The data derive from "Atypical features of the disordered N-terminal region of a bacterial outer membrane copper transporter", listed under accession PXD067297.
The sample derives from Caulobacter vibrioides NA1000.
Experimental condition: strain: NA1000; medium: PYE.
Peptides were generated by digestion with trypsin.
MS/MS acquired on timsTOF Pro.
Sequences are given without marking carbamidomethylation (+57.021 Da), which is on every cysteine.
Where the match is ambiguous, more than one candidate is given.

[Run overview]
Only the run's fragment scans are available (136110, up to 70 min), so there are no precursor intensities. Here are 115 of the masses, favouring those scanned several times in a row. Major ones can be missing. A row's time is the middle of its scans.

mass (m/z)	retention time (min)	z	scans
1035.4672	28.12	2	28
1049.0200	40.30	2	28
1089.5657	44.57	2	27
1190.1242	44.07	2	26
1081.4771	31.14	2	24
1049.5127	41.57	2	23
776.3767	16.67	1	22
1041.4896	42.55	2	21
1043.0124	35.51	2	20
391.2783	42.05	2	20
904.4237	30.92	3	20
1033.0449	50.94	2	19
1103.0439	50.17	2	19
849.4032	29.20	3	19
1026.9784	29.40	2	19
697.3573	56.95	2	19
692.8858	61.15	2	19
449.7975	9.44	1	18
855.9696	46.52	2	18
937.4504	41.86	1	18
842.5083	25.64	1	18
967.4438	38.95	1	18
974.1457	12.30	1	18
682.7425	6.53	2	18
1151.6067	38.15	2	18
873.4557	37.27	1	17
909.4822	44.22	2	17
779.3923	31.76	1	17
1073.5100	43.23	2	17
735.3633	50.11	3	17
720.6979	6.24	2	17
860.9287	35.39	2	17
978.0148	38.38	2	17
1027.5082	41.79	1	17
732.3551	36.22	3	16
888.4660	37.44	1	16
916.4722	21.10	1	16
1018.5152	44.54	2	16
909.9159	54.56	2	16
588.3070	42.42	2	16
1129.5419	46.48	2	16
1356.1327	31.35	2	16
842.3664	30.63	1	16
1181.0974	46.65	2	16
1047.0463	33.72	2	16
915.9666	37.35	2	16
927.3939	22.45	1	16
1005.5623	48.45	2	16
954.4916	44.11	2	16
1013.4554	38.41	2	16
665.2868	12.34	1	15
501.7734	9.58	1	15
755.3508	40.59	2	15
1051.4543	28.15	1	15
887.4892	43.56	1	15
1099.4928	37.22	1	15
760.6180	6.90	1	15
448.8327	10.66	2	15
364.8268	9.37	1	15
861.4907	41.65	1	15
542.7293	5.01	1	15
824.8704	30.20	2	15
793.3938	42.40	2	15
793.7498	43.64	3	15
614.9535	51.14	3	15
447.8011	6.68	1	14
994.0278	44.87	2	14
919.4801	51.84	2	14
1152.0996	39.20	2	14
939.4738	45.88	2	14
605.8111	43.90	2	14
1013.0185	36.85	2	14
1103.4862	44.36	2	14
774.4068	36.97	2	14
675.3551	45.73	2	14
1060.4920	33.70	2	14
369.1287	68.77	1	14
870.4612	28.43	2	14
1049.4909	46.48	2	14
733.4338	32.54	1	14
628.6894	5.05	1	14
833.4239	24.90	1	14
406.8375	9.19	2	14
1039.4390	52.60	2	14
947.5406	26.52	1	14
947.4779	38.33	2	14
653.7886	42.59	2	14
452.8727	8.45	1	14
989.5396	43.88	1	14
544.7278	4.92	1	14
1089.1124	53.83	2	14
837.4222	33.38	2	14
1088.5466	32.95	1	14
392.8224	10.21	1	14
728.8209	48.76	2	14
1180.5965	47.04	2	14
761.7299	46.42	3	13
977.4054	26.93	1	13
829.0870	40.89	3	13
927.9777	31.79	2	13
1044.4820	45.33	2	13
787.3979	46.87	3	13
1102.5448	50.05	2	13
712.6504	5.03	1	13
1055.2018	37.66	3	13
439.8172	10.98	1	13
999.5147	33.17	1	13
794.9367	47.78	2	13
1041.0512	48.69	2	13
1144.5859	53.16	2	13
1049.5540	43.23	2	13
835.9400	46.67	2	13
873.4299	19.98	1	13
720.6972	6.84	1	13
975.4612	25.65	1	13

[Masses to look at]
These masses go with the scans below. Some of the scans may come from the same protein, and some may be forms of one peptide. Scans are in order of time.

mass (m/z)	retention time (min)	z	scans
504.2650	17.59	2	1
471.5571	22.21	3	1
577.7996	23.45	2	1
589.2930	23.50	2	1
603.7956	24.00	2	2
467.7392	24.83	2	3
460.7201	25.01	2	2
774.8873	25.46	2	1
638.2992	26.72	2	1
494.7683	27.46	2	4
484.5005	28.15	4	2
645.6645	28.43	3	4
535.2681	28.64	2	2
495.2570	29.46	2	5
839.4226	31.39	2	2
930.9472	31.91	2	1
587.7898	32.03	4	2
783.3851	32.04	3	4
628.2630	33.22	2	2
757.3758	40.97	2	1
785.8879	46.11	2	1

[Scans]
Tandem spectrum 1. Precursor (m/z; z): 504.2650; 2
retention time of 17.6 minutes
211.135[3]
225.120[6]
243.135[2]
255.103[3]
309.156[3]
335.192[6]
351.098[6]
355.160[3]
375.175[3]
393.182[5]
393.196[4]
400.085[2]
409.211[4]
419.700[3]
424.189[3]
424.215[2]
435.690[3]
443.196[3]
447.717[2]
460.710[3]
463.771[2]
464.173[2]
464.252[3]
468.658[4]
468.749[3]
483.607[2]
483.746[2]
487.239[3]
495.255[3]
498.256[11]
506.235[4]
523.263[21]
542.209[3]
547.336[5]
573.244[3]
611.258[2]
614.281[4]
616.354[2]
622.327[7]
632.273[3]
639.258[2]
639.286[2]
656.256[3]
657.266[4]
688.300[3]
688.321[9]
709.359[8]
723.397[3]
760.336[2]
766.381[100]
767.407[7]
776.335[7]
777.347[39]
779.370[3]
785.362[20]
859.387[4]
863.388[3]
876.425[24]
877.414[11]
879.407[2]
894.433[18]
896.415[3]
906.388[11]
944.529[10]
Annotated peaks: b2-17 (225.120); y7-17(2+) (375.175); y3 (409.211); y8(2+) (447.717); precursor-18(2+) (495.255); y4-17 (506.235); y4 (523.263); y5 (622.327); y6 (709.359); y7 (766.381); y8-18 (876.425); y8-17 (877.414); y8 (894.433)
Leading candidate: IQGSVNYAR, 0.99
From: TonB-dependent outer membrane receptor ChvT (chvT, A0A0H3CCA6)

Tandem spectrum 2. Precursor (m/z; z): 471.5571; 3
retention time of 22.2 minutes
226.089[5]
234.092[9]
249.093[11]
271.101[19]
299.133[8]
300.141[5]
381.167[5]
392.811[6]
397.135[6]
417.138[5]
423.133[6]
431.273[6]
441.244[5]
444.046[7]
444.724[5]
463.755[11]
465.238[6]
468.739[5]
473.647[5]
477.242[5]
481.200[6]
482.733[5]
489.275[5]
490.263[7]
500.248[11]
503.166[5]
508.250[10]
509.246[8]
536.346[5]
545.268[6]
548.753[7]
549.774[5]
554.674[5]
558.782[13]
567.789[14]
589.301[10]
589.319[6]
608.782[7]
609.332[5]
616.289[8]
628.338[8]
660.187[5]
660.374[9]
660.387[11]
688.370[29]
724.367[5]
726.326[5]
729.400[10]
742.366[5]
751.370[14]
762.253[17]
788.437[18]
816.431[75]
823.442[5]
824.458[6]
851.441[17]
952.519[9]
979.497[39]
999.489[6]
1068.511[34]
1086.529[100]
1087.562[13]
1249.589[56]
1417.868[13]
Annotated peaks: y2 (271.101); a2 (299.133); y4-17 (481.200); y8(2+) (500.248); int. YSTR (508.250); y10-18(2+) (616.289); y8 (999.489); y9-18 (1068.511); y9 (1086.529); y10 (1249.589)
Leading candidate: YYSTRPFVQHD, 0.98
From: TonB-dependent outer membrane receptor ChvT (chvT, A0A0H3CCA6)

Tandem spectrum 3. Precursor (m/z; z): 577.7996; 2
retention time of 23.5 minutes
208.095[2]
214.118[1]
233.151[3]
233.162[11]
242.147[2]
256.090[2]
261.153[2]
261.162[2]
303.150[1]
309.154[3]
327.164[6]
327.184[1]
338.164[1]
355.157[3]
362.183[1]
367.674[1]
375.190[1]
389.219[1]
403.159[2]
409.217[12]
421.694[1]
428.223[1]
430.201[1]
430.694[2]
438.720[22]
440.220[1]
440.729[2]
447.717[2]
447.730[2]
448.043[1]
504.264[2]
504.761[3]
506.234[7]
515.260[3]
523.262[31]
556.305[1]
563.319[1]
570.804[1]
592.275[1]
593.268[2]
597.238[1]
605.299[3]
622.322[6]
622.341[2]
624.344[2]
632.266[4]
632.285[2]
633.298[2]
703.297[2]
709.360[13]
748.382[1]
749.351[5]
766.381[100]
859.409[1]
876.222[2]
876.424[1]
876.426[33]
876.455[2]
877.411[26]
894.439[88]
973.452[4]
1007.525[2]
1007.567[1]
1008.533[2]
Against scan 1, this peptide measures about 147.07 Da heavier. Recurring here: that scan's y3, y4, y5, y6, y7 and y8.
Annotated peaks: int. VN (214.118); a2 (233.162); int. IQ (242.147); b2 (261.162); y5-17(2+) (303.150); b3 (389.219); y3 (409.217); b4-18 (428.223); y8-18(2+) (438.720); y8(2+) (447.730); y9(2+) (504.264); y4-17 (506.234); b5-18 (515.260); y4 (523.262); y5-17 (605.299); y5 (622.322); y6 (709.360); y7-18 (748.382); y7-17 (749.351); y7 (766.381); y8-18 (876.426); y8-17 (877.411); y8 (894.439); y9 (1007.525); y9 M+1 (1008.533)
Leading candidate: FIQGSVNYAR, 0.99
From: TonB-dependent outer membrane receptor ChvT (chvT, A0A0H3CCA6)

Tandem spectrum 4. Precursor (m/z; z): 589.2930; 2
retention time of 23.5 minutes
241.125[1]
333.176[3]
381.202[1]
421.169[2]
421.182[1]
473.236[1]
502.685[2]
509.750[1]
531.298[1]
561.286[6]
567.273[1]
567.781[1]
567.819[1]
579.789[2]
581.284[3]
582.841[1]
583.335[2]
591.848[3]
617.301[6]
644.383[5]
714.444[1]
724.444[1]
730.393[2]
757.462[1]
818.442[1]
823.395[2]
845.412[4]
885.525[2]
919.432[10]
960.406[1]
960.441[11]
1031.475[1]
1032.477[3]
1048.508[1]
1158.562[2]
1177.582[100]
Annotated peaks: y3 (333.176); y5 (561.286); b5 (617.301); b7 (845.412); b8 (960.441); b9 (1031.475); precursor (1177.582)
Leading candidate: TRPFDIDDAK, 0.99
From: TonB-dependent outer membrane receptor ChvT (chvT, A0A0H3CCA6)

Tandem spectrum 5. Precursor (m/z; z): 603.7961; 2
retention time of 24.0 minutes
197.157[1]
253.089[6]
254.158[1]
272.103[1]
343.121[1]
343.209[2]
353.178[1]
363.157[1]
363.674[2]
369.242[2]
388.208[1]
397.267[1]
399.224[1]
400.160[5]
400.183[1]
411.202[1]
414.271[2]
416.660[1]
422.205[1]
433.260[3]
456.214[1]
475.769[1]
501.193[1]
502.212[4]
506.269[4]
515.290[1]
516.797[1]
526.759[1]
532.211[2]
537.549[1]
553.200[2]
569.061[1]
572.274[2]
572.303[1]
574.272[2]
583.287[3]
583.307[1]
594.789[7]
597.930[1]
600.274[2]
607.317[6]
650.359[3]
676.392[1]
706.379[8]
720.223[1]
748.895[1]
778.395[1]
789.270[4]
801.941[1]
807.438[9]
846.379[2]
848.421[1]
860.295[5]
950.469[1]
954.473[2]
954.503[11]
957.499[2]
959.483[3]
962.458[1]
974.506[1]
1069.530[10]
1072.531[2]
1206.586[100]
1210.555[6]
Annotated peaks: b2 (253.089); y2-18 (254.158); y3 (343.209); b3 (400.160); y4 (506.269); y9-17(2+) (526.759); precursor-18(2+) (594.789); b5 (600.274); y5 (607.317); y6 (706.379); y7 (807.438); b7-18 (846.379); y8 (954.503); y9 (1069.530); precursor (1206.586)
Leading candidate: HDFTVTYAPR, 0.99
From: TonB-dependent outer membrane receptor ChvT (chvT, A0A0H3CCA6)

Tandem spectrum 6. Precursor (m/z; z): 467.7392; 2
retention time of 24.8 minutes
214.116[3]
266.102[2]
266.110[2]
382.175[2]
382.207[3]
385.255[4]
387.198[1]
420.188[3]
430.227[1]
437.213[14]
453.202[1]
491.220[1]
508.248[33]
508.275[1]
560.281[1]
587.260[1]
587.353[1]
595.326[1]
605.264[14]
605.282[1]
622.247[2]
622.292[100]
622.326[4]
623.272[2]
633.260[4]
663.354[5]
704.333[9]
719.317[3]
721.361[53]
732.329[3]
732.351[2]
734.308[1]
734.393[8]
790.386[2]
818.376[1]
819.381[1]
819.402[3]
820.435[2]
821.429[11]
Annotated peaks: b3 (214.116); y3-17 (420.188); y8-18(2+) (430.227); y3 (437.213); y4-17 (491.220); y4 (508.248); y5-17 (605.264); y5 (622.292); y6-17 (704.333); y6 (721.361); y7 (820.435)
Leading candidate: GGVVNAFDR, 0.99
From: TonB-dependent outer membrane receptor ChvT (chvT, A0A0H3CCA6)

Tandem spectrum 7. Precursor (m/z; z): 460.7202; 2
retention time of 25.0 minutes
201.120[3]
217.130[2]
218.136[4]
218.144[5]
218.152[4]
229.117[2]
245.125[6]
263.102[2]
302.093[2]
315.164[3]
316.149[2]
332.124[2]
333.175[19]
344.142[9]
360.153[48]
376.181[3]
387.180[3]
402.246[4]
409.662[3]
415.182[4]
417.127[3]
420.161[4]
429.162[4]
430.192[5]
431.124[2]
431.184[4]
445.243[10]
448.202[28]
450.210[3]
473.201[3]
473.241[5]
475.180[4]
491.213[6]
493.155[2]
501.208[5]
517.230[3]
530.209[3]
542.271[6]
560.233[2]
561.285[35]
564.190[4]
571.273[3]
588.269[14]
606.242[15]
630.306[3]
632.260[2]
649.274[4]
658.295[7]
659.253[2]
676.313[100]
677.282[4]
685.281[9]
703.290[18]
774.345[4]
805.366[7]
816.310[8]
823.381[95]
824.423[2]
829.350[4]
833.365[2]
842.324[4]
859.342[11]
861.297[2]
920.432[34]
Against scan 4, this peptide measures about 257.15 Da lighter. Recurring here: that scan's y3 and y5. Moved by the same mass: scan 4's b5 to 360.153 (b3 here), b7 to 588.269 (b5 here), b8 to 703.290 (b6 here).
Annotated peaks: y2-17 (201.120); a2 (217.130); y2 (218.152); int. DI (229.117); b2 (245.125); int. FD (263.102); y3-18 (315.164); y3-17 (316.149); y3 (333.175); int. DID (344.142); b3 (360.153); int. IDDA (415.182); y4-18 (430.192); a4 (445.243); y4 (448.202); b4 (473.241); int. FDID (491.213); y5 (561.285); b5 (588.269); y6-18 (658.295); y6 (676.313); b6-18 (685.281); b6 (703.290); y7-18 (805.366); y7 (823.381); precursor (920.432)
Leading candidate: PFDIDDAK, 0.99
From: TonB-dependent outer membrane receptor ChvT (chvT, A0A0H3CCA6)

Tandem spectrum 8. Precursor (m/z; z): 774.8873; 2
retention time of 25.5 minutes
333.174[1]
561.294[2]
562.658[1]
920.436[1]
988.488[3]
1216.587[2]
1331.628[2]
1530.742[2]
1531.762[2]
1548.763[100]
Relative to scan 4, the neutral mass is about 371.19 Da heavier. Recurring here: that scan's y3 and y5. Shifted by that mass: scan 4's b5 to 988.488 (b9 here), b7 to 1216.587 (b11 here), b8 to 1331.628 (b12 here).
Annotated peaks: y3 (333.174); y5 (561.294); y8 (920.436); b9 (988.488); b11 (1216.587); b12 (1331.628); precursor (1548.763)
Leading candidate: LSNGTRPFDIDDAK, 0.90
From: TonB-dependent outer membrane receptor ChvT (chvT, A0A0H3CCA6)

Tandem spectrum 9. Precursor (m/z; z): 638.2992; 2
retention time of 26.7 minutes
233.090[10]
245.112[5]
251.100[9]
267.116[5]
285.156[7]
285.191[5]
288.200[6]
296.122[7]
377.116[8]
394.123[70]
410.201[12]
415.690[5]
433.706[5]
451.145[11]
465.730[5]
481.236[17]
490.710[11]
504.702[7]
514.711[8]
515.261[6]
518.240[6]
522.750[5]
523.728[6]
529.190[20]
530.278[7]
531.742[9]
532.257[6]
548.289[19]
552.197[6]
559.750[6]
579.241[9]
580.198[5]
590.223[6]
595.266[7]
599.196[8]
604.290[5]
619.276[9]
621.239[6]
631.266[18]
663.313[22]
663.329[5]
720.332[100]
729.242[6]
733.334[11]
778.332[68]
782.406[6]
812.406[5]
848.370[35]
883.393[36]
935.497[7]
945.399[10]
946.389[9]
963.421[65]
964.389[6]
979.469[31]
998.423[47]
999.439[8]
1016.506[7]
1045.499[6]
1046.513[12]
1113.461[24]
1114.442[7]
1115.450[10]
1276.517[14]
Annotated peaks: int. VNA (285.156); b5-17 (410.201); b6-17 (481.236); y9(2+) (531.742); y5 (631.266); y6 (778.332); y8-18 (945.399); y8-17 (946.389); y8 (963.421); b10 (1045.499)
Leading candidate: GGVVNAFDREPD, 0.85
From: TonB-dependent outer membrane receptor ChvT (chvT, A0A0H3CCA6)

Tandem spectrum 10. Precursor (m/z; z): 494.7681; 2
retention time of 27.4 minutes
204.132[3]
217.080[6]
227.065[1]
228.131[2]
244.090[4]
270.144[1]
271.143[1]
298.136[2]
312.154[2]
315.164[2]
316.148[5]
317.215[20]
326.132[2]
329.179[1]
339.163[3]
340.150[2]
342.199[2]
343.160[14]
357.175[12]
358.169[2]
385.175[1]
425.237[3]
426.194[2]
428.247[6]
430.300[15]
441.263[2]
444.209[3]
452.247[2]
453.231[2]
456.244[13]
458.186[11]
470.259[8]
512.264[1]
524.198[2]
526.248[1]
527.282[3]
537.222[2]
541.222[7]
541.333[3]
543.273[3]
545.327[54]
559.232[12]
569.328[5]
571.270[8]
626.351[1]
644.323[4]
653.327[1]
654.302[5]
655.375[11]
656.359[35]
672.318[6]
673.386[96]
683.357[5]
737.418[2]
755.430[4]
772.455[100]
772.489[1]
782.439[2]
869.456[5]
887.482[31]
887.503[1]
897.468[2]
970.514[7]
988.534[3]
Annotated peaks: y2 (204.132); b2 (217.080); int. VQ (228.131); int. QD (244.090); b3-18 (298.136); b3 (316.148); y3 (317.215); int. DII (342.199); int. DVQ (343.160); int. QDI (357.175); b4-18 (426.194); y4 (430.300); b4 (444.209); int. VQDI (456.244); int. DVQD (458.186); int. QDII (470.259); b5-18 (541.222); y5 (545.327); b5 (559.232); a6 (644.323); b6-18 (654.302); y6-18 (655.375); y6-17 (656.359); b6 (672.318); y6 (673.386); y7-17 (755.430); y7 (772.455); y8-18 (869.456); y8 (887.482)
Leading candidate: TDVQDIIGK, 0.99
From: TonB-dependent outer membrane receptor ChvT (chvT, A0A0H3CCA6)

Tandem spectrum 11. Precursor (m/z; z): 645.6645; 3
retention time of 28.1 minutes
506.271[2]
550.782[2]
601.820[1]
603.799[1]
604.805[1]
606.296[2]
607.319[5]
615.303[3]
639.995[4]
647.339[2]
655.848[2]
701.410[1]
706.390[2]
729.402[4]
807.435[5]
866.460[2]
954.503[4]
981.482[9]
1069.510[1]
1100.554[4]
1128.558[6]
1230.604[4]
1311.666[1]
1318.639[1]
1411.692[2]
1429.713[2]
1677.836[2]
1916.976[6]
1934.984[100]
Against scan 5, this peptide measures about 728.39 Da heavier. The peaks in common include that scan's y4, y5, y6, y7 and y8. Moved by the same mass: scan 5's b2 to 981.482 (b8 here), b3 to 1128.558 (b9 here).
Annotated peaks: y4 (506.271); y10(2+) (603.799); b10-18(2+) (606.296); y5 (607.319); b10(2+) (615.303); precursor-17(3+) (639.995); a6 (701.410); y6 (706.390); b6 (729.402); y7 (807.435); b7 (866.460); y8 (954.503); b8 (981.482); b9 (1128.558); b12 (1429.713); y14 (1677.836); precursor (1934.984)
Leading candidate: TRPFVQHDFTVTYAPR, 0.99
From: TonB-dependent outer membrane receptor ChvT (chvT, A0A0H3CCA6)

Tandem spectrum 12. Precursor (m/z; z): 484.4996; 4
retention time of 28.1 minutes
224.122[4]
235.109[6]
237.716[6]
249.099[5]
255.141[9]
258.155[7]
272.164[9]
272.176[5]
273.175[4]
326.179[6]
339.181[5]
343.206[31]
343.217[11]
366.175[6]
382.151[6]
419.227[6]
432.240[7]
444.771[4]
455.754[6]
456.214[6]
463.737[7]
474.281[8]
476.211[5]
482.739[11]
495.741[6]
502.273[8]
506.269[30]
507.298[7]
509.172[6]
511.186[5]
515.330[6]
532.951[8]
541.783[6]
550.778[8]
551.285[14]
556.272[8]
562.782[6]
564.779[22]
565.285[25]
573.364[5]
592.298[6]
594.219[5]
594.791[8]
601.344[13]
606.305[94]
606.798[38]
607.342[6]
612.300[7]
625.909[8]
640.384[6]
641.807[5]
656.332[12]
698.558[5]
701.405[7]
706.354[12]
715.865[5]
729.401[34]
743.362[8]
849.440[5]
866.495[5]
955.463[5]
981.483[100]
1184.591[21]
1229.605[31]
Same neutral mass as scan 11, in a different charge state and at about the same time. The peaks in common include that scan's b6, b8 and y4.
Annotated peaks: int. YA (235.109); y2-17 (255.141); b2 (258.155); y3-17 (326.179); y3 (343.206); a4 (474.281); b8-17(2+) (482.739); b4 (502.273); y4 (506.269); b9-17(2+) (556.272); b9(2+) (564.779); b9(2+) M+1 (565.285); y10-18(2+) (594.791); b5 (601.344); b10-18(2+) (606.305); b10-17(2+) (606.798); b11-17(2+) (656.332); a6 (701.405); b12-18(2+) (706.354); b6 (729.401); b7-17 (849.440); b8 (981.483); b10 (1229.605)
Leading candidate: TRPFVQHDFTVTYAPR, 0.99
From: TonB-dependent outer membrane receptor ChvT (chvT, A0A0H3CCA6)

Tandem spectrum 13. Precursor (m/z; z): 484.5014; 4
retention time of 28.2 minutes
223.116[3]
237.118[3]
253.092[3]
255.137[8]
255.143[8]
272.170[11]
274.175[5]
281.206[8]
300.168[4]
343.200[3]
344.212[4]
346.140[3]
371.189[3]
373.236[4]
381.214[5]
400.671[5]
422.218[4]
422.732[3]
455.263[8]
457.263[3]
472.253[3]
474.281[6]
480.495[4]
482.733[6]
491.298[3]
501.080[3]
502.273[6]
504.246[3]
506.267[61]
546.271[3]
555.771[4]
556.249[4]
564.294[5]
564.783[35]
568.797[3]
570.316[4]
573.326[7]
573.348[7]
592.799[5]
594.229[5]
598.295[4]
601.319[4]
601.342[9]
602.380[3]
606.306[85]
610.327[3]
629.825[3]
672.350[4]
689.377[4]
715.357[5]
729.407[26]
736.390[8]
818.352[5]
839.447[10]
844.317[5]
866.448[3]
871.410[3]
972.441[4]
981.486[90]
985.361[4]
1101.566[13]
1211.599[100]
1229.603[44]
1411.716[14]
Same neutral mass as scan 11, in a different charge state and at about the same time. Shared peaks include scan 11's b6, b7, b8 and y4.
Annotated peaks: int. HD (253.092); y2-17 (255.143); y2 (272.170); y3 (343.200); int. PFVQ (472.253); a4 (474.281); b8-17(2+) (482.733); b4 (502.273); y4 (506.267); b9-18(2+) (555.771); b9(2+) (564.783); a5 (573.348); b5 (601.342); b10-18(2+) (606.306); b12(2+) (715.357); b6 (729.407); b7 (866.448); b8 (981.486); b10-18 (1211.599); b10 (1229.603); b12-18 (1411.716)
Leading candidate: TRPFVQHDFTVTYAPR, 0.99
From: TonB-dependent outer membrane receptor ChvT (chvT, A0A0H3CCA6)

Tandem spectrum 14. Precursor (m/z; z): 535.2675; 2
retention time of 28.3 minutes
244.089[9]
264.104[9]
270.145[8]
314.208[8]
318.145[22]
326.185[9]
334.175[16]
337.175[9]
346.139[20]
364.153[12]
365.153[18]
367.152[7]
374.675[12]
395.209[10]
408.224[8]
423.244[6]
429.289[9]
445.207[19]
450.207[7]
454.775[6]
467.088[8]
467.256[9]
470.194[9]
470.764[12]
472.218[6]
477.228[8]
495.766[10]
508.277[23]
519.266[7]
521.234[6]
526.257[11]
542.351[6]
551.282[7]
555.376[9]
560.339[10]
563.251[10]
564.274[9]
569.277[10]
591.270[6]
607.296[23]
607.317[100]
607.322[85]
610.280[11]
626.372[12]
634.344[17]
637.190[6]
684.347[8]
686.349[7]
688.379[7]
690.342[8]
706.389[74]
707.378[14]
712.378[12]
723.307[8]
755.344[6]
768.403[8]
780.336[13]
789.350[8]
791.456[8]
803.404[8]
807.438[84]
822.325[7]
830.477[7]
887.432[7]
Compared with scan 5, the neutral mass is about 137.06 Da lighter. Shared peaks include scan 5's y5, y6 and y7.
Annotated peaks: y3-17 (326.185); b3-18 (346.139); b3 (364.153); b4-18 (445.207); precursor-18(2+) (526.257); b5 (564.274); y5 (607.322); y6-18 (688.379); y6 (706.389); y7 (807.438)
Leading candidate: DFTVTYAPR, 0.98
From: TonB-dependent outer membrane receptor ChvT (chvT, A0A0H3CCA6)

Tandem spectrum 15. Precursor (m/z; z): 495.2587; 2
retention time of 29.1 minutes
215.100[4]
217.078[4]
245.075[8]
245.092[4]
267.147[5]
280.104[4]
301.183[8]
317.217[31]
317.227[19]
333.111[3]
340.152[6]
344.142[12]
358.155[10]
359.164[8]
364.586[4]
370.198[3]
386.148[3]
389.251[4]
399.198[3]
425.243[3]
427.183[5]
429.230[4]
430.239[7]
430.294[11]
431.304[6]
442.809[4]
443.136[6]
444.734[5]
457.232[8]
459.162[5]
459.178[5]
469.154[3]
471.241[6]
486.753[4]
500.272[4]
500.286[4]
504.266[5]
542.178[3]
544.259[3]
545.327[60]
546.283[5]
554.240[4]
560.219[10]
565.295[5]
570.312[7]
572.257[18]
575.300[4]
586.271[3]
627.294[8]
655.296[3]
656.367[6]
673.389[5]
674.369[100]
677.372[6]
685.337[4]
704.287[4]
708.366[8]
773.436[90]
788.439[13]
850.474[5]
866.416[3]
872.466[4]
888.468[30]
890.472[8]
Compared with scan 10, the neutral mass is about 0.98 Da heavier. The peaks in common include scan 10's b2, y3, y4 and y5. Moved by the same mass: scan 10's b5 to 560.219, y6 to 674.369, y7 to 773.436, y8 to 888.468.
Annotated peaks: int. DV (215.100); b2 (217.078); int. Q(+0.98)D (245.075); y3 (317.217); int. DVQ(+0.98) (344.142); b4-18 (427.183); y4 (430.294); y8(2+) (444.734); int. Q(+0.98)DII (471.241); precursor-17(2+) (486.753); y5 (545.327); b5 (560.219); b6-18 (655.296); y6-18 (656.367); y6 (674.369); y7 (773.436); y8 (888.468)
Leading candidate: TDVQ(+0.98)DIIGK, 0.99
From: TonB-dependent outer membrane receptor ChvT (chvT, A0A0H3CCA6)

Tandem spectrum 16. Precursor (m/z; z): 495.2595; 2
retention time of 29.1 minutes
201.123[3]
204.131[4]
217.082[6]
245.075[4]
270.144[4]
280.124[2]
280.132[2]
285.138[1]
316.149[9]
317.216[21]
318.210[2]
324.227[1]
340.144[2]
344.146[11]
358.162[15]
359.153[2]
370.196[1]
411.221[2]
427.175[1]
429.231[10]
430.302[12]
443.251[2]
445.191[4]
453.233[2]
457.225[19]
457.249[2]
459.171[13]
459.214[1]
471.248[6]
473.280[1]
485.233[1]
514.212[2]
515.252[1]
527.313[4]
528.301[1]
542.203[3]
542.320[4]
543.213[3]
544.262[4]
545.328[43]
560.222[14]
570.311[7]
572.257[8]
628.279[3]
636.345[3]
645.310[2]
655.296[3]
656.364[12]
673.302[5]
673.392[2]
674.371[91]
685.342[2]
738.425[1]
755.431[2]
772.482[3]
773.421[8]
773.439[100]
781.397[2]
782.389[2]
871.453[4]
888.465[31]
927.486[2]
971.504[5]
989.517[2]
The same precursor as scan 15 and at about the same time. Recurring here: scan 15's b2, b5, y3, y4, y5, y6, y7 and y8.
Annotated peaks: y2 (204.131); b2 (217.082); int. Q(+0.98)D (245.075); b3 (316.149); y3 (317.216); int. DVQ(+0.98) (344.146); int. Q(+0.98)DI (358.162); y4 (430.302); b4 (445.191); int. VQ(+0.98)DI (457.225); int. DVQ(+0.98)D (459.171); y5-18 (527.313); y5-17 (528.301); b5-18 (542.203); y5 (545.328); b5 (560.222); a6 (645.310); b6-18 (655.296); y6-18 (656.364); b6 (673.302); y6 (674.371); y7-18 (755.431); y7 (773.439); y8 (888.465); precursor (989.517)
Leading candidate: TDVQ(+0.98)DIIGK, 0.99
From: TonB-dependent outer membrane receptor ChvT (chvT, A0A0H3CCA6)

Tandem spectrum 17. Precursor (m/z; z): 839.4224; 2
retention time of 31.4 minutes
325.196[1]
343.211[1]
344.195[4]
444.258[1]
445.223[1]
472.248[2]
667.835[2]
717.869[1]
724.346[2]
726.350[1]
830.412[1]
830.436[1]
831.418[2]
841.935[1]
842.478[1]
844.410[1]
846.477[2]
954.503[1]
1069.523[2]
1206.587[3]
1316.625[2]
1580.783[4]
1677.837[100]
Relative to scan 11, this peptide measures about 257.14 Da lighter. Recurring here: scan 11's y8. Moved by the same mass: scan 11's b6 to 472.248 (b4 here), b8 to 724.346 (b6 here).
Annotated peaks: y3-18 (325.196); y3 (343.211); b3 (344.195); a4 (444.258); b4 (472.248); y11(2+) (667.835); b6 (724.346); precursor-18(2+) (830.412); y8 (954.503); y9 (1069.523); y10 (1206.587); y11-18 (1316.625); y13 (1580.783); precursor (1677.837)
Leading candidate: PFVQHDFTVTYAPR, 0.90
From: TonB-dependent outer membrane receptor ChvT (chvT, A0A0H3CCA6)

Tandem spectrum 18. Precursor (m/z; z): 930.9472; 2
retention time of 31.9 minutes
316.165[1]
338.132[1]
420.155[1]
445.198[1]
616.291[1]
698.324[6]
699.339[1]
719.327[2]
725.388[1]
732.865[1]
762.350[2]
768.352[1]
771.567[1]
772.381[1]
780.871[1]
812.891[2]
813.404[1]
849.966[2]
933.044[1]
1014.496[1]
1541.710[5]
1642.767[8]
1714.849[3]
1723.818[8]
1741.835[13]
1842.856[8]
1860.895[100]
Annotated peaks: y6 (719.327); b12-18(2+) (762.350); b6 (768.352); b13-18(2+) (812.891); b8 (1014.496); b12 (1541.710); b13 (1642.767); b14-18 (1723.818); b14 (1741.835)
Leading candidate: YYSTRPFVQHDFTVT, 0.90
From: TonB-dependent outer membrane receptor ChvT (chvT, A0A0H3CCA6)

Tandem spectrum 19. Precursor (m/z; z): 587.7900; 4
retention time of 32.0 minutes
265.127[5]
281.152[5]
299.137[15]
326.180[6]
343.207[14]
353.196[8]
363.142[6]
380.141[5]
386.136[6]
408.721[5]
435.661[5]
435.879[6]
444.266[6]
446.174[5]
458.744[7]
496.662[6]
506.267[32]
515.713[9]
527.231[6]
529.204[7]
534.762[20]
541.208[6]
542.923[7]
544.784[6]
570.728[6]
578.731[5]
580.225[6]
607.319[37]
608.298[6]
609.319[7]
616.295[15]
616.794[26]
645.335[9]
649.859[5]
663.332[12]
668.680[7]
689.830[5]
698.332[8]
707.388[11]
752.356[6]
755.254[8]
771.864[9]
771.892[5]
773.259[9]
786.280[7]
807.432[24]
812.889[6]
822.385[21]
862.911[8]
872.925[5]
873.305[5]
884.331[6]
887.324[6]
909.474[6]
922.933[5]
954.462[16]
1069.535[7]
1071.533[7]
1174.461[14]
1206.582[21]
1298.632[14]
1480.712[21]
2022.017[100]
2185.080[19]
Against scan 11, this peptide measures about 413.16 Da heavier. Recurring here: that scan's y4, y5 and y7.
Annotated peaks: a2 (299.137); y3-17 (326.180); y3 (343.207); y4 (506.267); y5 (607.319); y7 (807.432); b13-18(2+) (812.889); b14-17(2+) (862.911); y9 (1069.535); y10 (1206.582); y17 (2022.017); y18 (2185.080)
Leading candidate: YYSTRPFVQHDFTVTYAPR, 0.90
From: TonB-dependent outer membrane receptor ChvT (chvT, A0A0H3CCA6)

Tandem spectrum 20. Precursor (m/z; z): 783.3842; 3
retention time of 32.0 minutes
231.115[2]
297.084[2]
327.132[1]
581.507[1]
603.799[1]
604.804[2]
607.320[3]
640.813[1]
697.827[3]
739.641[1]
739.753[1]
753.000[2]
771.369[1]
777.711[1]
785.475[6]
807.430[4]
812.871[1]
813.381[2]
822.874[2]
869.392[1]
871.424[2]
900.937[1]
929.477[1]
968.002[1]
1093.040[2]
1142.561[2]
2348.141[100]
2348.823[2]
Compared with scan 11, the neutral mass is about 413.16 Da heavier. Recurring here: scan 11's y5, y7 and y10(2+). Moved by the same mass: scan 11's b6 to 1142.561 (b9 here).
Annotated peaks: b2 (327.132); y10(2+) (603.799); y5 (607.320); b11(2+) (697.827); b12(2+) (771.369); precursor-17(3+) (777.711); y7 (807.430); b13-18(2+) (812.871); b13-17(2+) (813.381); b14(2+) (871.424); y16(2+) (968.002); y18(2+) (1093.040); b9 (1142.561); precursor (2348.141)
Leading candidate: YYSTRPFVQHDFTVTYAPR, 0.90
From: TonB-dependent outer membrane receptor ChvT (chvT, A0A0H3CCA6)

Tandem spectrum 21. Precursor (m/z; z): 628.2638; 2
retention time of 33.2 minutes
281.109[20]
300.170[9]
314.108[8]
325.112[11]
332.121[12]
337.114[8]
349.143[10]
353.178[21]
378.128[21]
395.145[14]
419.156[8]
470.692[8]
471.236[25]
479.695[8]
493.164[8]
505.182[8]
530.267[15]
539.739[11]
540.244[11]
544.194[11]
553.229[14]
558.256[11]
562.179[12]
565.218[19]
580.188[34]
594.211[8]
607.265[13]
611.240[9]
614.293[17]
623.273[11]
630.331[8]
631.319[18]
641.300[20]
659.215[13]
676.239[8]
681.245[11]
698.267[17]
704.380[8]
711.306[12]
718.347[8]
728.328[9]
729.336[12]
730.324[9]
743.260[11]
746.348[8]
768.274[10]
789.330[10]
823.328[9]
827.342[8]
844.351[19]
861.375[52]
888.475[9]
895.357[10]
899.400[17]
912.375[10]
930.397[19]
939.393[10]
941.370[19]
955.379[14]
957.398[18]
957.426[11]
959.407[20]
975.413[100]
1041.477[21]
Annotated peaks: y2 (281.109); b2 (300.170); y3-17 (378.128); b4 (471.236); y4-17 (493.164); b5 (558.256); y5-17 (580.188); b6-18 (641.300); y6-17 (681.245); y6 (698.267); a7 (718.347); b7-18 (728.328); b7 (746.348); y7-17 (768.274); b8-17 (844.351); b8 (861.375); b9-18 (957.398); b9 (975.413)
Leading candidate: WLGNSTSDNFD, 0.98
From: TonB-dependent outer membrane receptor ChvT (chvT, A0A0H3CCA6)

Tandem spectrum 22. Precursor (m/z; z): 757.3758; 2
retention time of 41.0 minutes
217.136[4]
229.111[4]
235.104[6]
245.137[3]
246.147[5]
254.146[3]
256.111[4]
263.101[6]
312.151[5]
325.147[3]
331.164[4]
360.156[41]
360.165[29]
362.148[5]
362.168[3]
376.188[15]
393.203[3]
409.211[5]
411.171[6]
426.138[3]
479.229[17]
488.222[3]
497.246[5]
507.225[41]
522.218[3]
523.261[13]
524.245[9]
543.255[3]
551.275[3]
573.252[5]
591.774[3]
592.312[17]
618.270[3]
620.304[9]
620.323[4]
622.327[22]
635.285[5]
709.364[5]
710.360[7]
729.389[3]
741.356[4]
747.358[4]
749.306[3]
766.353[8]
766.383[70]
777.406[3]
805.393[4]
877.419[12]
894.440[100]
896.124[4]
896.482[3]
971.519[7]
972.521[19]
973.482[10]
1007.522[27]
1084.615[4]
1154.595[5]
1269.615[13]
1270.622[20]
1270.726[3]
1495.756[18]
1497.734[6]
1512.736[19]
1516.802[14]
Relative to scan 3, this peptide measures about 359.15 Da heavier. Recurring here: scan 3's y3, y4, y5, y6, y7, y8 and y9. Moved by the same mass: scan 3's b2 to 620.304 (b5 here).
Annotated peaks: a2 (217.136); int. DF (263.101); b3 (360.156); int. IDF (376.188); y3 (409.211); a4 (479.229); b4 (507.225); y4 (523.261); a5 (592.312); b5 (620.304); y5 (622.327); y6 (709.364); y7 (766.383); b7 (805.393); y8-17 (877.419); y8 (894.440); b9-18 (973.482); y9 (1007.522); y10 (1154.595); y11 (1269.615); y11 M+1 (1270.622)
Leading candidate: MIDFIQGSVNYAR, 0.99
From: TonB-dependent outer membrane receptor ChvT (chvT, A0A0H3CCA6)

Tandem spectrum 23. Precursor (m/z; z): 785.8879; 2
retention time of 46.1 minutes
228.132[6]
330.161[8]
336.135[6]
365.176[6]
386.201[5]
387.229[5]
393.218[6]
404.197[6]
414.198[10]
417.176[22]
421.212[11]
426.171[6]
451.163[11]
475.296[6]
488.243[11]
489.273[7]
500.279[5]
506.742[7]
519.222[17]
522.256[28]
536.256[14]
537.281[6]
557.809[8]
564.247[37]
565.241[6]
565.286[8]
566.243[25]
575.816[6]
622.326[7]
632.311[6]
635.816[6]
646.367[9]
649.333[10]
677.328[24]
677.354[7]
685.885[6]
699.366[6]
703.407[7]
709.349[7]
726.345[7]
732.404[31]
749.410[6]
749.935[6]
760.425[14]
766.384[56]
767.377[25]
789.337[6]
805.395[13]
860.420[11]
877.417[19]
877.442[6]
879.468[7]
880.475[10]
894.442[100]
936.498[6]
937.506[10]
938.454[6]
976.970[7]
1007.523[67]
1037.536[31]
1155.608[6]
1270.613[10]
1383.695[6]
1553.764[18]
Against scan 22, this peptide measures about 57.02 Da heavier. Recurring here: that scan's y5, y6, y7, y8 and y9. Shifted by that mass: scan 22's b3 to 417.176 (b4 here), b4 to 564.247 (b5 here), b5 to 677.328 (b6 here).
Annotated peaks: int. IQGS (386.201); b4 (417.176); b5 (564.247); y5 (622.326); a6 (649.333); b6 (677.328); y6 (709.349); y7 (766.384); b7 (805.395); y8-17 (877.417); y8 (894.442); y9 (1007.523)
Leading candidate: GMIDFIQGSVNYAR, 0.90
From: TonB-dependent outer membrane receptor ChvT (chvT, A0A0H3CCA6)

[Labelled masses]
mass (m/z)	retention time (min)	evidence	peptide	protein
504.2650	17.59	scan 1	IQGSVNYAR	chvT
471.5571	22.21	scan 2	YYSTRPFVQHD	chvT
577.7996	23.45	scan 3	FIQGSVNYAR	chvT
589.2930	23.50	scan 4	TRPFDIDDAK	chvT
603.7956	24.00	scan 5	HDFTVTYAPR	chvT
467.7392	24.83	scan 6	GGVVNAFDR	chvT
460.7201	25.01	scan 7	PFDIDDAK	chvT
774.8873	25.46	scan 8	LSNGTRPFDIDDAK	chvT
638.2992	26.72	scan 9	GGVVNAFDREPD	chvT
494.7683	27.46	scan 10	TDVQDIIGK	chvT
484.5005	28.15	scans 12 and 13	TRPFVQHDFTVTYAPR	chvT
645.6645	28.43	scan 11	TRPFVQHDFTVTYAPR	chvT
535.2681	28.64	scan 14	DFTVTYAPR	chvT
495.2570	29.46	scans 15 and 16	TDVQ(+0.98)DIIGK	chvT
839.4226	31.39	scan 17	PFVQHDFTVTYAPR	chvT
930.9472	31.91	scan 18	YYSTRPFVQHDFTVT	chvT
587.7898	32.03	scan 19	YYSTRPFVQHDFTVTYAPR	chvT
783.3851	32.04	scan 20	YYSTRPFVQHDFTVTYAPR	chvT
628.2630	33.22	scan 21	WLGNSTSDNFD	chvT
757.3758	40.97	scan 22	MIDFIQGSVNYAR	chvT
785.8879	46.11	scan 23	GMIDFIQGSVNYAR	chvT

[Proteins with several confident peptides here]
- Scans 1, 2, 3, 4, 5, 6, 7, 8, 9, 10, 11, 12, 13, 14, 15, 16, 17, 18, 19, 20, 21, 22 and 23: 18 peptides of TonB-dependent outer membrane receptor ChvT (chvT, A0A0H3CCA6). These scans cover residues 904-917, 931-939, 1008-1021, 1031-1049, 1056-1067 and 1069-1079 of its 1093 residues.